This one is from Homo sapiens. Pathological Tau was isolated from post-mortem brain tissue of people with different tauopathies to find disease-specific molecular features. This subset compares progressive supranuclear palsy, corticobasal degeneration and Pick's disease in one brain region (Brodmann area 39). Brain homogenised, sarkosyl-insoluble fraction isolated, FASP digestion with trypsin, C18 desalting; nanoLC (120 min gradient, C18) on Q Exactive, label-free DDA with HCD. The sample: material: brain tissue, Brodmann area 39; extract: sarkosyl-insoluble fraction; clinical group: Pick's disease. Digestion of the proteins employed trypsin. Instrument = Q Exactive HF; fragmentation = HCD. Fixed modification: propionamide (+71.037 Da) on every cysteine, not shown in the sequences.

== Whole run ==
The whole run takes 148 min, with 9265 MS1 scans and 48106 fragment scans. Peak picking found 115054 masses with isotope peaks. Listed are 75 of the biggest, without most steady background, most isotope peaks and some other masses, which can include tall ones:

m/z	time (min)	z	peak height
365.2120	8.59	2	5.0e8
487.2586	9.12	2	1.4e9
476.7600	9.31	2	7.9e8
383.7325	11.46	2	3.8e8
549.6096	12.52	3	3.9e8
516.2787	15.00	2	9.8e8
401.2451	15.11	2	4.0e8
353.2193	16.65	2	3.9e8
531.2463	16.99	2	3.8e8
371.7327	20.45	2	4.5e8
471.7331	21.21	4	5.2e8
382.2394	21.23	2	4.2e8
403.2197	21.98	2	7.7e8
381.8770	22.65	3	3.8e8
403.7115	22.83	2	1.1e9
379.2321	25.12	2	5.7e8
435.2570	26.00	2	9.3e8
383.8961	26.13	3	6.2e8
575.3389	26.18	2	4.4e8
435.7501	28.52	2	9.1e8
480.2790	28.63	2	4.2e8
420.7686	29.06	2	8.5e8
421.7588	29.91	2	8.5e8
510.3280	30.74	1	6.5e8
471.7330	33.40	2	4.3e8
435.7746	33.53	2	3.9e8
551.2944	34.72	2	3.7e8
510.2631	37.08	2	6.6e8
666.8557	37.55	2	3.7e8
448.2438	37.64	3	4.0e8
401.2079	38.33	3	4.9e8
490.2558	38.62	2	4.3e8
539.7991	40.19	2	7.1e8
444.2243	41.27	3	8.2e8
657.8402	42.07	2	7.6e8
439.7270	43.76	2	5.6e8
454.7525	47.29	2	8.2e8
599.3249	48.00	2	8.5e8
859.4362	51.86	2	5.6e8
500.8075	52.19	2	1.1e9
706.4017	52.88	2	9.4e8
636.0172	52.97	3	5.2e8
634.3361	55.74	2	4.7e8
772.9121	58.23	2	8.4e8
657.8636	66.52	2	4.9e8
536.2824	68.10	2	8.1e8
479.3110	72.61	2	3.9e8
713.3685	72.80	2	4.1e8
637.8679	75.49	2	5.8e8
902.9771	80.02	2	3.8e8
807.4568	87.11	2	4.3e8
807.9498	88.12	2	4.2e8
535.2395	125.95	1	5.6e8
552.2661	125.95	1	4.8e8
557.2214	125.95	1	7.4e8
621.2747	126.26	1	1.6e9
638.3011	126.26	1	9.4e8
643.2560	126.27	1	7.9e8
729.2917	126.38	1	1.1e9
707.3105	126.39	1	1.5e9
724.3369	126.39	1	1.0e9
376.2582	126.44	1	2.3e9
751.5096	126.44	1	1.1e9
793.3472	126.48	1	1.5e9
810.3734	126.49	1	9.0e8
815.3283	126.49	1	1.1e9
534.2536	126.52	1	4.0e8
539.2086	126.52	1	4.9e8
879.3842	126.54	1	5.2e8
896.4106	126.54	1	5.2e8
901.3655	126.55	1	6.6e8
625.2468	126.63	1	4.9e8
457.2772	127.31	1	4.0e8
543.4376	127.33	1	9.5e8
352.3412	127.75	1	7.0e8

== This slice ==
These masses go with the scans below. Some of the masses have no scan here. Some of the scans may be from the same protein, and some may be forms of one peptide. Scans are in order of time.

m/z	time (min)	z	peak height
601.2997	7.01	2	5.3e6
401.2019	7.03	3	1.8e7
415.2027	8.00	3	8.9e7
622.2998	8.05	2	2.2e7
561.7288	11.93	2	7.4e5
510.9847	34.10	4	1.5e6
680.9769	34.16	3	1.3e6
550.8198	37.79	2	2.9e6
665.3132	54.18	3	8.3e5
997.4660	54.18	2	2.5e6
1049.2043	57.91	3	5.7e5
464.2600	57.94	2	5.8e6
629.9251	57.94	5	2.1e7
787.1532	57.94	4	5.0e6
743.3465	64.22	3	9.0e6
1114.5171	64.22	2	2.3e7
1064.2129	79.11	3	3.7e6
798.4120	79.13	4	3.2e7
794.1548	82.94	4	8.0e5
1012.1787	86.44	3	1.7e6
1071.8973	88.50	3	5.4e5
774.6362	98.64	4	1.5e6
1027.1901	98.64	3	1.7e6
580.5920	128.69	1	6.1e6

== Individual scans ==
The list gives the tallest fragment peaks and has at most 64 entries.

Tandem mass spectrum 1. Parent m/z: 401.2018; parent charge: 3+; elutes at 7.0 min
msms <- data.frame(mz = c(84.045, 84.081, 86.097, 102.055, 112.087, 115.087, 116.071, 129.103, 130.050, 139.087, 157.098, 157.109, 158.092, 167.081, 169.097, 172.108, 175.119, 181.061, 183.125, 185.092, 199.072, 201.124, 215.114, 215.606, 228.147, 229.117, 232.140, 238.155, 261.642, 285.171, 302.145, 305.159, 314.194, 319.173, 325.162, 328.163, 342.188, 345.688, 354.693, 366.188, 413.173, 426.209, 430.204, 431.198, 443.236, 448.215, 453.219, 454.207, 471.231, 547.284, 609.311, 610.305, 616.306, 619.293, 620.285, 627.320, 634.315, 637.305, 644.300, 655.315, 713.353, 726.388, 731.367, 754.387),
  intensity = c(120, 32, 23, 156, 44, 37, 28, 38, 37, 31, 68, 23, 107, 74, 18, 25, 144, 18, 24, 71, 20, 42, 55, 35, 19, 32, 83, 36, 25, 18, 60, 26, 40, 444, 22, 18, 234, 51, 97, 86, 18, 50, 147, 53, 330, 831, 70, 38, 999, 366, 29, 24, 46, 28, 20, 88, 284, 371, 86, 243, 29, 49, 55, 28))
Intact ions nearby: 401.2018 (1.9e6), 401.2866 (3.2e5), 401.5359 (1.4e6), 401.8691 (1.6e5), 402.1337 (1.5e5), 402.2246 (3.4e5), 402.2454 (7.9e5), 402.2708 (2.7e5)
Assigned peaks:
84.05: imm. E-H2O
102.06: imm. E
112.09: imm. R-NH3
157.11: y1-H2O
158.09: y1-NH3
175.12: y1
215.11: b5++
215.61: y4-H2O++
228.15: y2-H2O
328.16: b7++
430.20: y4-H2O
448.22: y4
547.28: y5
627.32: a7
637.31: b7-H2O
655.32: b7
726.39: a8
754.39: b8
Match: GGSRAPEVSDAR 0.90

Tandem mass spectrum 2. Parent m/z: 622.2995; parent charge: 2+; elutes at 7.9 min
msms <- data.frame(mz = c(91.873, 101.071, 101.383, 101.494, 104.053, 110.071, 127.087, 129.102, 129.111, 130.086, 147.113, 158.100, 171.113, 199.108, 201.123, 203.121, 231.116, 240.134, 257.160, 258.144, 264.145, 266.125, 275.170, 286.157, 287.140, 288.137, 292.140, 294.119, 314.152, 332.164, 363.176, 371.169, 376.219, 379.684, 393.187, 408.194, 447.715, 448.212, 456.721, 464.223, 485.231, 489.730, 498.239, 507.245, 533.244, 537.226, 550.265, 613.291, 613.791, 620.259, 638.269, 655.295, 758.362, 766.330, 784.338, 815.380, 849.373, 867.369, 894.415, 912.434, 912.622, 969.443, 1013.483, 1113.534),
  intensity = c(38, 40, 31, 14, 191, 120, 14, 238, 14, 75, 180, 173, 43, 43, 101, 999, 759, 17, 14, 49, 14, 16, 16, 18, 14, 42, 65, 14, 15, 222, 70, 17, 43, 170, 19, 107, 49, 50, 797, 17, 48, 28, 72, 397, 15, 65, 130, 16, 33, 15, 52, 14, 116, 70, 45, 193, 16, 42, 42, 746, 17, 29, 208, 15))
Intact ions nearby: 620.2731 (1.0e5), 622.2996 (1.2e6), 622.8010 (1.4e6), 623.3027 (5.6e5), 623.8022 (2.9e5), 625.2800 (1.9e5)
Assigned peaks:
101.07: imm. Q
104.05: imm. M
110.07: imm. H
129.10: y1-H2O
130.09: y1-NH3
147.11: y1
171.11: int TP-CO
199.11: int TP
201.12: int VT
203.12: a2
231.12: b2
257.16: y2-H2O
258.14: y2-NH3
266.13: int GHA
275.17: y2
292.14: int PGH
314.15: b3-H2O
332.16: b3
363.18: int PGHA
371.17: y6-NH3++
376.22: y3
379.68: y6++
393.19: int TPGH
408.19: y7++
447.72: y8-H2O++
448.21: y8-NH3++
456.72: y8++
498.24: y9-H2O++
507.25: y9++
537.23: int PGHAC
550.27: y4
613.29: parent-H2O++
613.79: parent-NH3++
638.27: int PGHACT
758.36: y6
815.38: y7
912.43: y8
1013.48: y9
Match: MVTPGHACTQK 0.99

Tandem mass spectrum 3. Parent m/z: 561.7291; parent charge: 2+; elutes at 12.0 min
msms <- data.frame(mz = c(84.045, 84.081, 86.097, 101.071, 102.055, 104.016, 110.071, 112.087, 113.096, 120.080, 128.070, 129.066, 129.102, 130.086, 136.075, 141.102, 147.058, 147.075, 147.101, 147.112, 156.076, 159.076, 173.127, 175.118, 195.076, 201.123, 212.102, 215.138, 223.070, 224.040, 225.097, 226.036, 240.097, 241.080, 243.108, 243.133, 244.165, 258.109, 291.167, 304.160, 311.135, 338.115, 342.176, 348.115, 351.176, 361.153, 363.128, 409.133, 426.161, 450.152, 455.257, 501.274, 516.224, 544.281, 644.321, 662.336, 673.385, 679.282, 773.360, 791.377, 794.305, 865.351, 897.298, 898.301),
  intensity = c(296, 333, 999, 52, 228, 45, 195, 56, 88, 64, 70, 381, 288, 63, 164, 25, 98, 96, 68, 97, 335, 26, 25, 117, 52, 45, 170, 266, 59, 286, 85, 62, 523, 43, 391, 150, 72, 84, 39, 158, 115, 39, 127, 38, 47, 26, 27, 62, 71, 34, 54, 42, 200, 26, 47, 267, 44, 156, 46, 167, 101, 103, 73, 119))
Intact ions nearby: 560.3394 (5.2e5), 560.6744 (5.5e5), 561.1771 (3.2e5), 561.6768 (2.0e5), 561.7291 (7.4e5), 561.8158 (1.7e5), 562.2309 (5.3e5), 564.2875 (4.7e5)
Assigned peaks:
84.05: imm. E-H2O
101.07: imm. Q
102.06: a1
110.07: imm. H
136.08: imm. Y
156.08: y1
225.10: y2-H2O
240.10: b2-H2O
241.08: b2-NH3
243.11: y2
258.11: b2
311.14: b3-H2O
342.18: y3
361.15: int CVS
426.16: b4-H2O
516.22: y4
679.28: y5
794.31: y6
865.35: y7
Match: EQADYCVSH 0.99

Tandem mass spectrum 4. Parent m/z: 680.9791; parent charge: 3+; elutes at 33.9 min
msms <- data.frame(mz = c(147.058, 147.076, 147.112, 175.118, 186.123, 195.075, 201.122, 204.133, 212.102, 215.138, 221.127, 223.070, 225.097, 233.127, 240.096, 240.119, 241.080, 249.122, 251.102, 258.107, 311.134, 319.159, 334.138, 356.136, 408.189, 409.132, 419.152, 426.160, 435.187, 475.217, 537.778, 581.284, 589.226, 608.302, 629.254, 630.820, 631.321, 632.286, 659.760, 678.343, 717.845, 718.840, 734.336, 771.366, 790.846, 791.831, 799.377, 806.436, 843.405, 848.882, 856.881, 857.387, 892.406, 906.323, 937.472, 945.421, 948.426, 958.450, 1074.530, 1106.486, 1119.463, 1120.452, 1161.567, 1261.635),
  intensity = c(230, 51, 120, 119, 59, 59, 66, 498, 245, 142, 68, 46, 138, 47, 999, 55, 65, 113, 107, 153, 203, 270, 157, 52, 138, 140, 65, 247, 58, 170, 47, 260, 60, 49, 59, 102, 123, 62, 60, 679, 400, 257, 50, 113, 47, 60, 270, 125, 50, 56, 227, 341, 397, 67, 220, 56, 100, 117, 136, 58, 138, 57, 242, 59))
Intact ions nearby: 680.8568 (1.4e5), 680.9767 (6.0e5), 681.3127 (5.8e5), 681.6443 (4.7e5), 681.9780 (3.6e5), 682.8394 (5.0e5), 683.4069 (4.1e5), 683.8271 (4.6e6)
Against scan 3, the neutral mass is about 918.47 Da heavier. Shared peaks include scan 3's b2. Shifted by that mass: that scan's y1 to 1074.53 (y9 here), y2 to 1161.57 (y10 here).
Assigned peaks:
147.11: y1
186.12: y2-H2O
204.13: y2
225.10: int SH
240.10: b2-H2O
241.08: b2-NH3
258.11: b2
311.13: b3-H2O
319.16: y3
356.14: int SHM
426.16: b4-H2O
435.19: int YVDG
475.22: int PYVD
581.28: y5
589.23: b5-H2O
630.82: y11++
631.32: y11++ isotope
678.34: y6
717.85: y12++
799.38: y13++
806.44: y7
856.88: y14++
857.39: y14++ isotope
892.41: y15++
937.47: y8
1074.53: y9
1161.57: y10
Match: EQADYCVSHMKPYVDGK 0.99

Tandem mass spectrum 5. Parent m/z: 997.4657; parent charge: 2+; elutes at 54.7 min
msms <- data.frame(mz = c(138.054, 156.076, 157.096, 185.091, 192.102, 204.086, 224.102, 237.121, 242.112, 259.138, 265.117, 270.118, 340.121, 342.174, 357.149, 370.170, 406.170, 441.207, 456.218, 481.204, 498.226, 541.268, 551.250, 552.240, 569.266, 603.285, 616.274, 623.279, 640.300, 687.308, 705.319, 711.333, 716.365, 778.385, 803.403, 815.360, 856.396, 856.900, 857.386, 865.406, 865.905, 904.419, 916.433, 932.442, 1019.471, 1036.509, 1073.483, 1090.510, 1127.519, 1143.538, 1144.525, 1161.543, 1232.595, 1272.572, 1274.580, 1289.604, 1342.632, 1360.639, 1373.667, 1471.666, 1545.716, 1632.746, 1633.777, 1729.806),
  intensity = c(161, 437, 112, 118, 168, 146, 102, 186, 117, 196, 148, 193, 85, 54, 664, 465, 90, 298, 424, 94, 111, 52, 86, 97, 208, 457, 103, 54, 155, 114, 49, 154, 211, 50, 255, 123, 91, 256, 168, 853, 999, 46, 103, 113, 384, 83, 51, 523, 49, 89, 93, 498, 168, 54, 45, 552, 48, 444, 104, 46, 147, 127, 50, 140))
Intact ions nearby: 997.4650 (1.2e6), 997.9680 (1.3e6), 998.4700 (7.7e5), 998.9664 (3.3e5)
Assigned peaks:
156.08: y1
157.10: int PS-CO
185.09: int PS
224.10: int PSG-H2O
237.12: a2
242.11: int PSG
265.12: b2
270.12: y2
340.12: y3-NH3
357.15: y3
370.17: int PSGQ
441.21: int PSGQA
456.22: y4
498.23: int PSGQAG
603.29: y5
616.27: b6-H2O
687.31: b7-H2O
705.32: b7
716.37: y6
803.40: y7
815.36: b9-H2O
856.40: y18-H2O++
856.90: y18-NH3++
865.41: y18++
865.91: y18++ isotope
904.42: b10
932.44: y8
1019.47: y9
1073.48: y10-NH3
1090.51: y10
1143.54: y11-H2O
1144.53: y11-NH3
1161.54: y11
1232.60: y12
1272.57: y13-NH3
1289.60: y13
1342.63: y14-H2O
1360.64: y14
1471.67: y15-NH3
1545.72: y16
1632.75: y17
1729.81: y18
Match: YTPSGQAGAAASESLFVSNH 0.99

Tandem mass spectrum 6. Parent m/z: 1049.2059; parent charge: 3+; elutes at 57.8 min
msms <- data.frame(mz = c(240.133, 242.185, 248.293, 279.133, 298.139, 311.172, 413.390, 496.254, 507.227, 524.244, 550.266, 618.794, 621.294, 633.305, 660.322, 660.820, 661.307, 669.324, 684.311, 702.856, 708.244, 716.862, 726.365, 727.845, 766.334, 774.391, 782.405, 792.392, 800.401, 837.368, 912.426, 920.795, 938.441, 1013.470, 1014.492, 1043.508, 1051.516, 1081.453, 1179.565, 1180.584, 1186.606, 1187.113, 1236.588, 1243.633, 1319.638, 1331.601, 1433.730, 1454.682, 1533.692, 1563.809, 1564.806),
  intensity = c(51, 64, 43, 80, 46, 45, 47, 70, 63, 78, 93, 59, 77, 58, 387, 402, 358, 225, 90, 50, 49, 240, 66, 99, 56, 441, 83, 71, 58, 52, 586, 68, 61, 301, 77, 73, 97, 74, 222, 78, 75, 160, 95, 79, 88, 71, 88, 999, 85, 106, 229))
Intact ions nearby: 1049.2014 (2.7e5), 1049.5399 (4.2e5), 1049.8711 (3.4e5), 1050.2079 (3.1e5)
Relative to scan 2, this peptide measures about 1902.01 Da heavier. The peaks in common include that scan's y4, y8 and y9.
Assigned peaks:
242.19: int LK
524.24: b5
550.27: y4
618.79: b11++
621.29: y5
633.31: a6
660.32: b12-H2O++
660.82: b12-H2O++ isotope
661.31: b6
669.32: b12++
716.86: b13-H2O++
727.85: y13++
774.39: b7
782.41: b14++
912.43: y8
1013.47: y9
1043.51: parent-NH3+++
1179.57: b10
1186.61: y21++
1187.11: y21++ isotope
1236.59: b11
1319.64: b12-H2O
1454.68: y13
1563.81: b14
Match: ALSDHHIYLEGTLLKPNMVTPGHACTQK 0.90

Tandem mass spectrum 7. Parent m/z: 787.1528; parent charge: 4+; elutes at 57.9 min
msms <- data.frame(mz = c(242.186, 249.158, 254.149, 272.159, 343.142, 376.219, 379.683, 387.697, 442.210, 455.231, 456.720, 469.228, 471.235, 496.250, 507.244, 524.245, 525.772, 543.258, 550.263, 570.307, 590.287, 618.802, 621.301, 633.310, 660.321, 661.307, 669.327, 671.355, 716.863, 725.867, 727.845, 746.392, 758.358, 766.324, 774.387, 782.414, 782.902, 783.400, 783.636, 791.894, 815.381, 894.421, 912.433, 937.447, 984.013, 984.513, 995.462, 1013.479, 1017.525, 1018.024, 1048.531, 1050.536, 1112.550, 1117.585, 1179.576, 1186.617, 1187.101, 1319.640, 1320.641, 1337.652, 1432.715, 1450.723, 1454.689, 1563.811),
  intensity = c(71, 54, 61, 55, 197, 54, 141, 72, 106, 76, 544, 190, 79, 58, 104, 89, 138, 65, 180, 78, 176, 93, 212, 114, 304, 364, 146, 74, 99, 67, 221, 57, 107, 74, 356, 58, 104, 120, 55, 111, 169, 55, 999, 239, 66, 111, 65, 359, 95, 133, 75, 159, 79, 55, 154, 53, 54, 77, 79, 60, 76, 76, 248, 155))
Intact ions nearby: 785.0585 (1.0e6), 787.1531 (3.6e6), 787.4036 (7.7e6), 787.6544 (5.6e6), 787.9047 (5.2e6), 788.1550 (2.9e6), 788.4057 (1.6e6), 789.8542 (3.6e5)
Same neutral mass as scan 6, in a different charge state and at about the same time. Shared peaks include that scan's b14, b14++, y4, y5, y8, y9, y13 and y13++.
Assigned peaks:
242.19: int LK
254.15: b3-H2O
272.16: b3
343.14: int PNM
376.22: y3
379.68: y6++
387.70: b7++
442.21: int PNMV
456.72: y8++
469.23: b8++
471.24: int KPNM
496.25: a5
507.24: y9++
524.25: b5
525.77: b9++
543.26: int PNMVT
550.26: y4
590.29: b10++
618.80: b11++
621.30: y5
633.31: a6
660.32: b12-H2O++
661.31: b6
669.33: b12++
716.86: b13-H2O++
725.87: b13++
727.85: y13++
746.39: a7
758.36: y6
774.39: b7
782.41: b14++
782.90: parent-NH3++++
791.89: y14++
815.38: y7
894.42: y8-H2O
912.43: y8
937.45: b8
984.01: y18++
984.51: y18++ isotope
995.46: y9-H2O
1013.48: y9
1017.53: b18++
1018.02: b18++ isotope
1048.53: y19++
1050.54: b9
1112.55: y10
1117.59: b20++
1179.58: b10
1319.64: b12-H2O
1320.64: b12-H2O isotope
1337.65: b12
1432.72: b13-H2O
1450.72: b13
1454.69: y13
1563.81: b14
Match: ALSDHHIYLEGTLLKPNMVTPGHACTQK 0.99

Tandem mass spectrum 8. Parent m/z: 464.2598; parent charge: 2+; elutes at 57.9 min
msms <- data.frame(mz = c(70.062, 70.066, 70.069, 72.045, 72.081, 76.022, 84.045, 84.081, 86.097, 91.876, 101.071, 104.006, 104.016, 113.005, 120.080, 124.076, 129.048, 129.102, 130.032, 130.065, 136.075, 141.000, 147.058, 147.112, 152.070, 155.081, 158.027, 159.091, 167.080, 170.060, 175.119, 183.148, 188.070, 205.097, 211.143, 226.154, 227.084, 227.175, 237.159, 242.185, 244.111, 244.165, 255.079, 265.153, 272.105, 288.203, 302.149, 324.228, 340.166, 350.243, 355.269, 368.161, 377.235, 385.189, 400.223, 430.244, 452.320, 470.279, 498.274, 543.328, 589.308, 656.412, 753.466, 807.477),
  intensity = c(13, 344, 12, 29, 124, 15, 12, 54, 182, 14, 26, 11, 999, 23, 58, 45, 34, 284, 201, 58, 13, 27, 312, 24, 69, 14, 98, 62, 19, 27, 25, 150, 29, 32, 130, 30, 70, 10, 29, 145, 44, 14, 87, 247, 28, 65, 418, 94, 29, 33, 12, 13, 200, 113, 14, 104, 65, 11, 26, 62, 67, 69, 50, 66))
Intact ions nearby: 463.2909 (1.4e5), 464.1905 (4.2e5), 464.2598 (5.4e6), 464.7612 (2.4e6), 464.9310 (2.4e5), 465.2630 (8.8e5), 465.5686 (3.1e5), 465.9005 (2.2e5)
Assigned peaks:
70.07: imm. P
84.08: imm. K-NH3
86.10: imm. L/I
147.06: a1
159.09: imm. W
205.10: y1
244.11: a2
272.11: b2
302.15: y2
324.23: int PLL
355.27: int LLK
377.24: y6++
385.19: b3
430.24: y3
452.32: int PLLK
470.28: a4
498.27: b4
543.33: y4
656.41: y5
753.47: y6
Match: CPLLKPW 0.99

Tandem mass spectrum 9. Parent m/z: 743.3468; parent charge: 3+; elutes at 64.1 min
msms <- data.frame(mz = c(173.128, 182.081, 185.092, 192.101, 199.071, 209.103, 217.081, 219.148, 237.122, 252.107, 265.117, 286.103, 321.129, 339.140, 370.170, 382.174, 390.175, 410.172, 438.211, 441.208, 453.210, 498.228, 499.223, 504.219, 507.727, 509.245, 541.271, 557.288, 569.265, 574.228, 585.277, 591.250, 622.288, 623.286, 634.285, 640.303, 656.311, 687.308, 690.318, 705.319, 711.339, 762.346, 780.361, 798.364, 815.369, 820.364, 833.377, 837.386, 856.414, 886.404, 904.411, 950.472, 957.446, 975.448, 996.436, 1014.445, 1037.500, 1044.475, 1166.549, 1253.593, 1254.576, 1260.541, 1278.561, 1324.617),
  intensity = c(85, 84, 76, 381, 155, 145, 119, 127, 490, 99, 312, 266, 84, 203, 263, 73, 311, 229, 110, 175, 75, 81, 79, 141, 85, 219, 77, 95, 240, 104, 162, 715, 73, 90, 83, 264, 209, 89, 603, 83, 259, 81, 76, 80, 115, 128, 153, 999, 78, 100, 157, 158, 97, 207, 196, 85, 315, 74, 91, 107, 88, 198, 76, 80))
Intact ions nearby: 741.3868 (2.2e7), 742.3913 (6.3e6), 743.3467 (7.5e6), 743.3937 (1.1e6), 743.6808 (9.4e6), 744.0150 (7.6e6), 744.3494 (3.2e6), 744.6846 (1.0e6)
Against scan 5, the neutral mass is about 234.10 Da heavier. Recurring here: that scan's b2, b7 and b10. Moved by the same mass: scan 5's y1 to 390.18 (y3 here), y2 to 504.22 (y4 here), y3 to 591.25 (y5 here), y4 to 690.32 (y6 here), y5 to 837.39 (y7 here).
Assigned peaks:
182.08: y1
185.09: int PS
199.07: int SE-H2O
209.10: int HA
217.08: int SE
237.12: a2
252.11: int NH
265.12: b2
321.13: int SNH-H2O
339.14: int SNH
370.17: int PSGQ
390.18: y3
438.21: int VSNH
441.21: int PSGQA
498.23: int PSGQAG
504.22: y4
574.23: y5-NH3
591.25: y5
634.29: b6
687.31: b7-H2O
690.32: y6
705.32: b7
762.35: b8
815.37: b9-H2O
820.36: y7-NH3
833.38: b9
837.39: y7
886.40: b10-H2O
904.41: b10
950.47: y8
957.45: b11-H2O
975.45: b11
1037.50: y9
1044.48: b12-H2O
1166.55: y10
1253.59: y11
1260.54: b14-H2O
1278.56: b14
1324.62: y12
Match: YTPSGQAGAAASESLFVSNHAY 0.99

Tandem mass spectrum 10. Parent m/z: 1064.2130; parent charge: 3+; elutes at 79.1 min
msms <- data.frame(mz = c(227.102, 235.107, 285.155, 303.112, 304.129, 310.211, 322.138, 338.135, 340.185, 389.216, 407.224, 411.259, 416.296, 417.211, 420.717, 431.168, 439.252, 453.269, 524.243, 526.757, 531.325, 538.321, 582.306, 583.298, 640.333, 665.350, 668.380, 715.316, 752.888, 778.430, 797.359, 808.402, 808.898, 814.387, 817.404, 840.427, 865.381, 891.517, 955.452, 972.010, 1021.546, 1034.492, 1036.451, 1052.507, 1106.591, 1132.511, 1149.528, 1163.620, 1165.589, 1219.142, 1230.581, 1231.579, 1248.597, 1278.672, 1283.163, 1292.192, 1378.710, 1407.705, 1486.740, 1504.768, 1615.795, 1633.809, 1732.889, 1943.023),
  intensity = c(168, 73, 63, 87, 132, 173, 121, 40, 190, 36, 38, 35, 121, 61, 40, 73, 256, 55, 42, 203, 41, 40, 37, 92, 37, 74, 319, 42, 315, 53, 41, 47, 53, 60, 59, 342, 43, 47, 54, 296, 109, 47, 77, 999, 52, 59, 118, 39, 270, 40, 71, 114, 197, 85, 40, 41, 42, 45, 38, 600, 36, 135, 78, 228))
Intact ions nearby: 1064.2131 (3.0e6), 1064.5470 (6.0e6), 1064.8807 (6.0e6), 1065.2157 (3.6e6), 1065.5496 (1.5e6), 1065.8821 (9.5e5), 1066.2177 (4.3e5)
Assigned peaks:
227.10: int EP
235.11: b2
285.16: int NGI
303.11: int CQ
304.13: b3-H2O
310.21: int IVP
322.14: b3
340.19: int PEI
416.30: y3
417.21: b4-H2O
420.72: y7++
431.17: int CQQ
439.25: int PIVE
453.27: int PEIL
526.76: y9++
531.33: y4
583.30: y10++
665.35: int PIVEPE
668.38: y5
752.89: y13++
808.40: y14-H2O++
808.90: y14-NH3++
817.40: y14++
840.43: y7
865.38: b7
955.45: y8
972.01: y17++
1021.55: y18++
1034.49: y9-H2O
1036.45: b9
1052.51: y9
1106.59: y20++
1132.51: b10-NH3
1149.53: b10
1163.62: y21++
1165.59: y10
1219.14: y22-NH3++
1230.58: b11-H2O
1231.58: b11-NH3
1248.60: b11
1278.67: y11
1283.16: y23-NH3++
1378.71: y24++
1407.71: y12
1504.77: y13
1615.80: y14-H2O
1633.81: y14
1732.89: y15
1943.02: y17
Match: YASICQQNGIVPIVEPEILPDGDHDLKR 0.99

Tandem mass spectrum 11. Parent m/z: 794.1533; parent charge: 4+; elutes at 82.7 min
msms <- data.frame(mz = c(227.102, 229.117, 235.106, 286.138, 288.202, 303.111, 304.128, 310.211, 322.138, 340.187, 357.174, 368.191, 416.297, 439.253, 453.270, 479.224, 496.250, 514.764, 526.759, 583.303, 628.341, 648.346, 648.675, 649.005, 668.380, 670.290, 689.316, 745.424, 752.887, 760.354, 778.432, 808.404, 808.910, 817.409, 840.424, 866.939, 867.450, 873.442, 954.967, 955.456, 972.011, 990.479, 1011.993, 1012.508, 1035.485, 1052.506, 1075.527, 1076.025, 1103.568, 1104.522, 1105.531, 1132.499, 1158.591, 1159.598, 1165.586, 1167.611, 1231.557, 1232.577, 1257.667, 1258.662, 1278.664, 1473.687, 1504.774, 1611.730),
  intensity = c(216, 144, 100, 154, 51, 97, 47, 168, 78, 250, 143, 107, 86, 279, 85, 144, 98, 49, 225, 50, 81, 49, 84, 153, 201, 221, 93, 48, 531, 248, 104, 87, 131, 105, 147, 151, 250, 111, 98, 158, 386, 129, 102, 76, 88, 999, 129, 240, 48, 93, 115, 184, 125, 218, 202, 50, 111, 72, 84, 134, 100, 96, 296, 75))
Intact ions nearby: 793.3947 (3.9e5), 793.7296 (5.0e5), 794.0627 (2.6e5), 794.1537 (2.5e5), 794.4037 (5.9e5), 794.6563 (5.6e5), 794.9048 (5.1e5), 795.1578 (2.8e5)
Assigned peaks:
227.10: int EP
229.12: int VE
235.11: b2
303.11: int CQ
304.13: b3-H2O
310.21: int IVP
322.14: b3
340.19: int PEI
416.30: y3
439.25: int PIVE
453.27: int PEIL
526.76: y9++
583.30: y10++
648.35: y17+++
648.68: y17+++ isotope
649.01: y17+++ 2nd isotope
668.38: y5
752.89: y13++
808.40: y14-H2O++
808.91: y14-NH3++
817.41: y14++
840.42: y7
866.94: y15++
955.46: y8
972.01: y17++
1035.49: y9-NH3
1052.51: y9
1132.50: b10
1165.59: y10
1231.56: b11
1278.66: y11
1504.77: y13
Match: YASICQQN(-nh3)GIVPIVEPEILPDGDHDLKR 0.40 or YASICQ(-nh3)QNGIVPIVEPEILPDGDHDLKR 0.15 or YASICQQ(-nh3)NGIVPIVEPEILPDGDHDLKR 0.15

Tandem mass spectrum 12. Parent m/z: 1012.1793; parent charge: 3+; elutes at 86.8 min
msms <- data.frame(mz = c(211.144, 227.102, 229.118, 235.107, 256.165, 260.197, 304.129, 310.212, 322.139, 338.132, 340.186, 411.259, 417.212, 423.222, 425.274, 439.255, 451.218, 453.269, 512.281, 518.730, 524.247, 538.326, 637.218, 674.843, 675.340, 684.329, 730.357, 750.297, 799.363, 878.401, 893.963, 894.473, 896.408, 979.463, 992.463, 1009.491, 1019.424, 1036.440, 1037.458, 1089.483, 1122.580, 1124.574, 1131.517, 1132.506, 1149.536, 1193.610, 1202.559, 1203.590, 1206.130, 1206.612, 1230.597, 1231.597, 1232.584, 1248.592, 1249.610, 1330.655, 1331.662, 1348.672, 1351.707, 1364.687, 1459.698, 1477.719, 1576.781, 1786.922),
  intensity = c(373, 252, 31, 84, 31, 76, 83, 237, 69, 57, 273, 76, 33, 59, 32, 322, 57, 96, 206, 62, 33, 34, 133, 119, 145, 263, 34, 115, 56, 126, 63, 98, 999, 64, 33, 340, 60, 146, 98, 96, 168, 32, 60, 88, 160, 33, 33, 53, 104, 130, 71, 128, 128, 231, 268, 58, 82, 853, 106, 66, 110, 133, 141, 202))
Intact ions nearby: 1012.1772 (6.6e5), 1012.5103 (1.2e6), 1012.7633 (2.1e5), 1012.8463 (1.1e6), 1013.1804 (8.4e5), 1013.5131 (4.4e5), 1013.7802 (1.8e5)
Against scan 10, this peptide measures about 156.10 Da lighter. The peaks in common include scan 10's b2, b3, b9, b10 and b11. Moved by the same mass: scan 10's y3 to 260.20 (y2 here), y5 to 512.28 (y4 here), y7 to 684.33 (y6 here), y8 to 799.36 (y7 here), y9 to 896.41 (y8 here).
Assigned peaks:
211.14: int PI
227.10: int EP
229.12: int VE
235.11: b2
260.20: y2
304.13: b3-H2O
310.21: int IVP
322.14: b3
340.19: int PEI
417.21: b4-H2O
439.26: int PIVE
453.27: int PEIL
512.28: y4
637.22: int PDGDHD
674.84: y12++
675.34: y12++ isotope
684.33: y6
730.36: y13-H2O++
799.36: y7
878.40: y8-H2O
893.96: y16++
896.41: y8
992.46: y9-NH3
1009.49: y9
1019.42: b9-NH3
1036.44: b9
1122.58: y10
1131.52: b10-H2O
1132.51: b10-NH3
1149.54: b10
1230.60: b11-H2O
1248.59: b11
1330.66: b24++
1348.67: y12
1459.70: y13-H2O
1477.72: y13
1576.78: y14
1786.92: y16
Match: YASICQQNGIVPIVEPEILPDGDHDLK 0.99

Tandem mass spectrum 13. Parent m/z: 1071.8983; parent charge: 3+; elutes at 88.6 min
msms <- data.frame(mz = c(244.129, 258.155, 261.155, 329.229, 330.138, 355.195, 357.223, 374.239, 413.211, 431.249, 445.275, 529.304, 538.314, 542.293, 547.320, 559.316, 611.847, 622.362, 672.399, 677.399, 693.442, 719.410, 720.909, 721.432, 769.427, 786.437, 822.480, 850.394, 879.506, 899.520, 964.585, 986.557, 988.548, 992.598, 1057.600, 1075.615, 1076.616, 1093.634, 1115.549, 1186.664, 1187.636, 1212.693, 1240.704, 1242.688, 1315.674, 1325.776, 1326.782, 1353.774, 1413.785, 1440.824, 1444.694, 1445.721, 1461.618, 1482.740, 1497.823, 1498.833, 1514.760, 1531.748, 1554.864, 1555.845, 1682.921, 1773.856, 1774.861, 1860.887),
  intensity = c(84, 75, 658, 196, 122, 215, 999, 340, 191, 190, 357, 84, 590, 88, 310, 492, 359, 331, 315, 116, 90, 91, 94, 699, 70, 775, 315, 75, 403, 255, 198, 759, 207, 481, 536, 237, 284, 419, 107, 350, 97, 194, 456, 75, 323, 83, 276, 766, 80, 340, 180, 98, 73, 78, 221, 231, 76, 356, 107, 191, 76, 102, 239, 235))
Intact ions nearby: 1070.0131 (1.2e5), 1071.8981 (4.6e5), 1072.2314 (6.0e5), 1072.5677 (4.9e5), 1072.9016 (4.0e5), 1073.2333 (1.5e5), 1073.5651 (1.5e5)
Assigned peaks:
244.13: y2-NH3
258.16: b2
261.16: y2
329.23: a3
330.14: int SGGQ
357.22: b3
374.24: y3
413.21: int NLNA
431.25: b9-H2O++
445.28: y4
529.30: y10++
538.31: b11-H2O++
542.29: y5-NH3
547.32: b11++
559.32: y5
611.85: b12-H2O++
622.36: b6
672.40: y6
677.40: b13++
693.44: a7
720.91: b14++
721.43: b7
769.43: y7-NH3
786.44: y7
822.48: b8
850.39: y16-NH3++
879.51: b9
899.52: y8
964.59: a10
986.56: y9
992.60: b10
1057.60: y10
1075.62: b11-H2O
1076.62: b11-NH3
1093.63: b11
1240.70: b12
1315.67: y12
1353.77: b13
1440.82: b14
1497.82: b15
1498.83: b15 isotope
1514.76: y14-NH3
1531.75: y14
1554.86: b16
1682.92: b17
1773.86: y17
1860.89: y18
Match: RTVPPAVTGITFLSGGQSEEEASINLNAINK 0.99

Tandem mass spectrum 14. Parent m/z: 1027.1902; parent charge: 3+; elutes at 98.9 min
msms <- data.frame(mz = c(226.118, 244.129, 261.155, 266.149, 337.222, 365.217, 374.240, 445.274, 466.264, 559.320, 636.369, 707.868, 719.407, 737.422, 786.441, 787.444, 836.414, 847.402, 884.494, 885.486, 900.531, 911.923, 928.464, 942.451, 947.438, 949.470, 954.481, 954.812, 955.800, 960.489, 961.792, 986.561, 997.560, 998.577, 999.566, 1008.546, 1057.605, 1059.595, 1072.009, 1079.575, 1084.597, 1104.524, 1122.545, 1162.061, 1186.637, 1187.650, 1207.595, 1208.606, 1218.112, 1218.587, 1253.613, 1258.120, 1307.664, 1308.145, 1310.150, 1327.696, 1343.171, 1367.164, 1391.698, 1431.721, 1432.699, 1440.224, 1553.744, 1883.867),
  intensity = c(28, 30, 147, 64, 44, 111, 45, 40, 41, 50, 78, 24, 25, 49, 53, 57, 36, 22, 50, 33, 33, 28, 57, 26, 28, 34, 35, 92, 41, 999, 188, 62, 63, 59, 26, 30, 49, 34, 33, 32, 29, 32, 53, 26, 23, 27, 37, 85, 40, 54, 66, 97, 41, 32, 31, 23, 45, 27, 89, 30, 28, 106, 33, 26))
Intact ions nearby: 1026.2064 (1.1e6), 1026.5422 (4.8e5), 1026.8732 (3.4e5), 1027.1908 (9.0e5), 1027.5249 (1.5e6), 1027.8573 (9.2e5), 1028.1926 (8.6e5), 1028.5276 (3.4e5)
Against scan 13, this peptide measures about 134.12 Da lighter. Recurring here: scan 13's y2, y3, y4, y5, y7, y9 and y10.
Assigned peaks:
244.13: y2-NH3
261.16: y2
266.15: int PPA
365.22: int VPPA
374.24: y3
445.27: y4
466.26: b5
559.32: y5
786.44: y7
960.49: y28+++
986.56: y9
1057.61: y10
1072.01: y20++
1084.60: b11
1122.55: y21++
1207.60: y23++
1258.12: y24++
1307.66: y25++
1343.17: y26++
1391.70: y27++
1431.72: y28-NH3++
1440.22: y28++
1553.74: y14
Match: TVPPAVTGITFLSGGQSEEEASINLNAINK with a sodium ion in place of a proton (+21.982 Da); the site is not settled 0.90

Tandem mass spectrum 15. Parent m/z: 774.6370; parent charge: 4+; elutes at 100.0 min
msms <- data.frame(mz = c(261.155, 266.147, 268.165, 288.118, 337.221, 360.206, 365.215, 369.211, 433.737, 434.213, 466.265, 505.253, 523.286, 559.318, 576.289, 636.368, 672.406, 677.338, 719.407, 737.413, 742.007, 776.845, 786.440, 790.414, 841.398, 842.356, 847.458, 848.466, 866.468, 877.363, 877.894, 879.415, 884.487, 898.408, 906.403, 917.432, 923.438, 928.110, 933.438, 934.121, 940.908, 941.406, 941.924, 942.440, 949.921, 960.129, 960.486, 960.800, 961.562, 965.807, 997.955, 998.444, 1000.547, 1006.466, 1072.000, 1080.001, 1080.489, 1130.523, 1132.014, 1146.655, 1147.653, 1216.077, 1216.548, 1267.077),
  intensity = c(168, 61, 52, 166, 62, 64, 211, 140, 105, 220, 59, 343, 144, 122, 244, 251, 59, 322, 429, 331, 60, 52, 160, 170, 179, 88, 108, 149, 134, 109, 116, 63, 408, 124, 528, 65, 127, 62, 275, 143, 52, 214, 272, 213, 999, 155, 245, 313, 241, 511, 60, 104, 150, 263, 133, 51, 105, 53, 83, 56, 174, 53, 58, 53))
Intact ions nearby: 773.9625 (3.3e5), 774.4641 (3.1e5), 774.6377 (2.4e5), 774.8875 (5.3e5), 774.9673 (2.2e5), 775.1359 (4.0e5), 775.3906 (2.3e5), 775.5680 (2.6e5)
Assigned peaks:
261.16: y2
266.15: int PPA
268.17: int PAV
288.12: int EAS
365.22: int VPPA
369.21: int PAVT
466.27: b5
523.29: int PPAVTG
559.32: y5
672.41: y6
776.85: y14-NH3++
786.44: y7
877.89: y16++
906.40: y17++
940.91: y18-H2O++
941.41: y18-NH3++
949.92: y18++
997.96: y19-NH3++
1006.47: y19++
1080.00: y20++
1130.52: y21++
Match: TVPPAVTGITFLSGGQSEEEASINLNAINK and a calcium ion in place of two protons (+37.947 Da), position not fixed by the fragments 0.40

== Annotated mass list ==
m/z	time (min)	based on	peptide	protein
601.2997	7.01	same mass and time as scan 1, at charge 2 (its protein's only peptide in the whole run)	GGSRAPEVSDAR	ATOH8 (rests on one peptide)
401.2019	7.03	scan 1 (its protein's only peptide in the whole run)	GGSRAPEVSDAR	ATOH8 (rests on one peptide)
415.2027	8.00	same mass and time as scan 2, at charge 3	MVTPGHACTQK	ALDOA
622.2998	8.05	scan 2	MVTPGHACTQK	ALDOA
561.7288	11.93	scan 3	EQADYCVSH	SPTAN1
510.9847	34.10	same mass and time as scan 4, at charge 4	EQADYCVSHMKPYVDGK	SPTAN1
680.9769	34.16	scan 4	EQADYCVSHMKPYVDGK	SPTAN1
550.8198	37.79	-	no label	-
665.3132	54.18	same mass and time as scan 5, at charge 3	YTPSGQAGAAASESLFVSNH	ALDOA
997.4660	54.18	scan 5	YTPSGQAGAAASESLFVSNH	ALDOA
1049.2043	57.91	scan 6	ALSDHHIYLEGTLLKPNMVTPGHACTQK	ALDOA
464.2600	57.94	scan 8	CPLLKPW	ALDOA
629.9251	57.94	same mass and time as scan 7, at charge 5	ALSDHHIYLEGTLLKPNMVTPGHACTQK	ALDOA
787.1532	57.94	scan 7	ALSDHHIYLEGTLLKPNMVTPGHACTQK	ALDOA
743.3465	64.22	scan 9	YTPSGQAGAAASESLFVSNHAY	ALDOA
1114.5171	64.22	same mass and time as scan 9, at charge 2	YTPSGQAGAAASESLFVSNHAY	ALDOA
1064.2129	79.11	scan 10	YASICQQNGIVPIVEPEILPDGDHDLKR	ALDOA (or a close relative)
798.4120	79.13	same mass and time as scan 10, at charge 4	YASICQQNGIVPIVEPEILPDGDHDLKR	ALDOA (or a close relative)
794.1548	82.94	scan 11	YASICQQN(-nh3)GIVPIVEPEILPDGDHDLKR (only a guess)	ALDOA (or a close relative), if the peptide is right
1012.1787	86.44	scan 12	YASICQQNGIVPIVEPEILPDGDHDLK	ALDOA (or a close relative)
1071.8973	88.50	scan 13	RTVPPAVTGITFLSGGQSEEEASINLNAINK	ALDOA
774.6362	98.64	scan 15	TVPPAVTGITFLSGGQSEEEASINLNAINK and a calcium ion in place of two protons (+37.947 Da), position not fixed by the fragments (only a guess)	ALDOA, if the peptide is right
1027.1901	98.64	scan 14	TVPPAVTGITFLSGGQSEEEASINLNAINK with a sodium ion in place of a proton (+21.982 Da); the site is not settled	ALDOA
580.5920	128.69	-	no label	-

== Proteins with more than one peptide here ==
- Scans 2, 5, 6, 7, 8, 9, 10, 12, 13 and 14: 9 peptides of Fructose-bisphosphate aldolase A (ALDOA, P04075). These scans cover residues 174-201, 216-243, 259-296 and 343-364 of its 364 residues. 2 of the peptides could also come from a close relative. Scans 11 and 15 may belong here too.
- Scans 3 and 4: 2 peptides of Spectrin alpha chain, non-erythrocytic 1 (SPTAN1, Q13813). These scans cover residues 2436-2452 of its 2472 residues.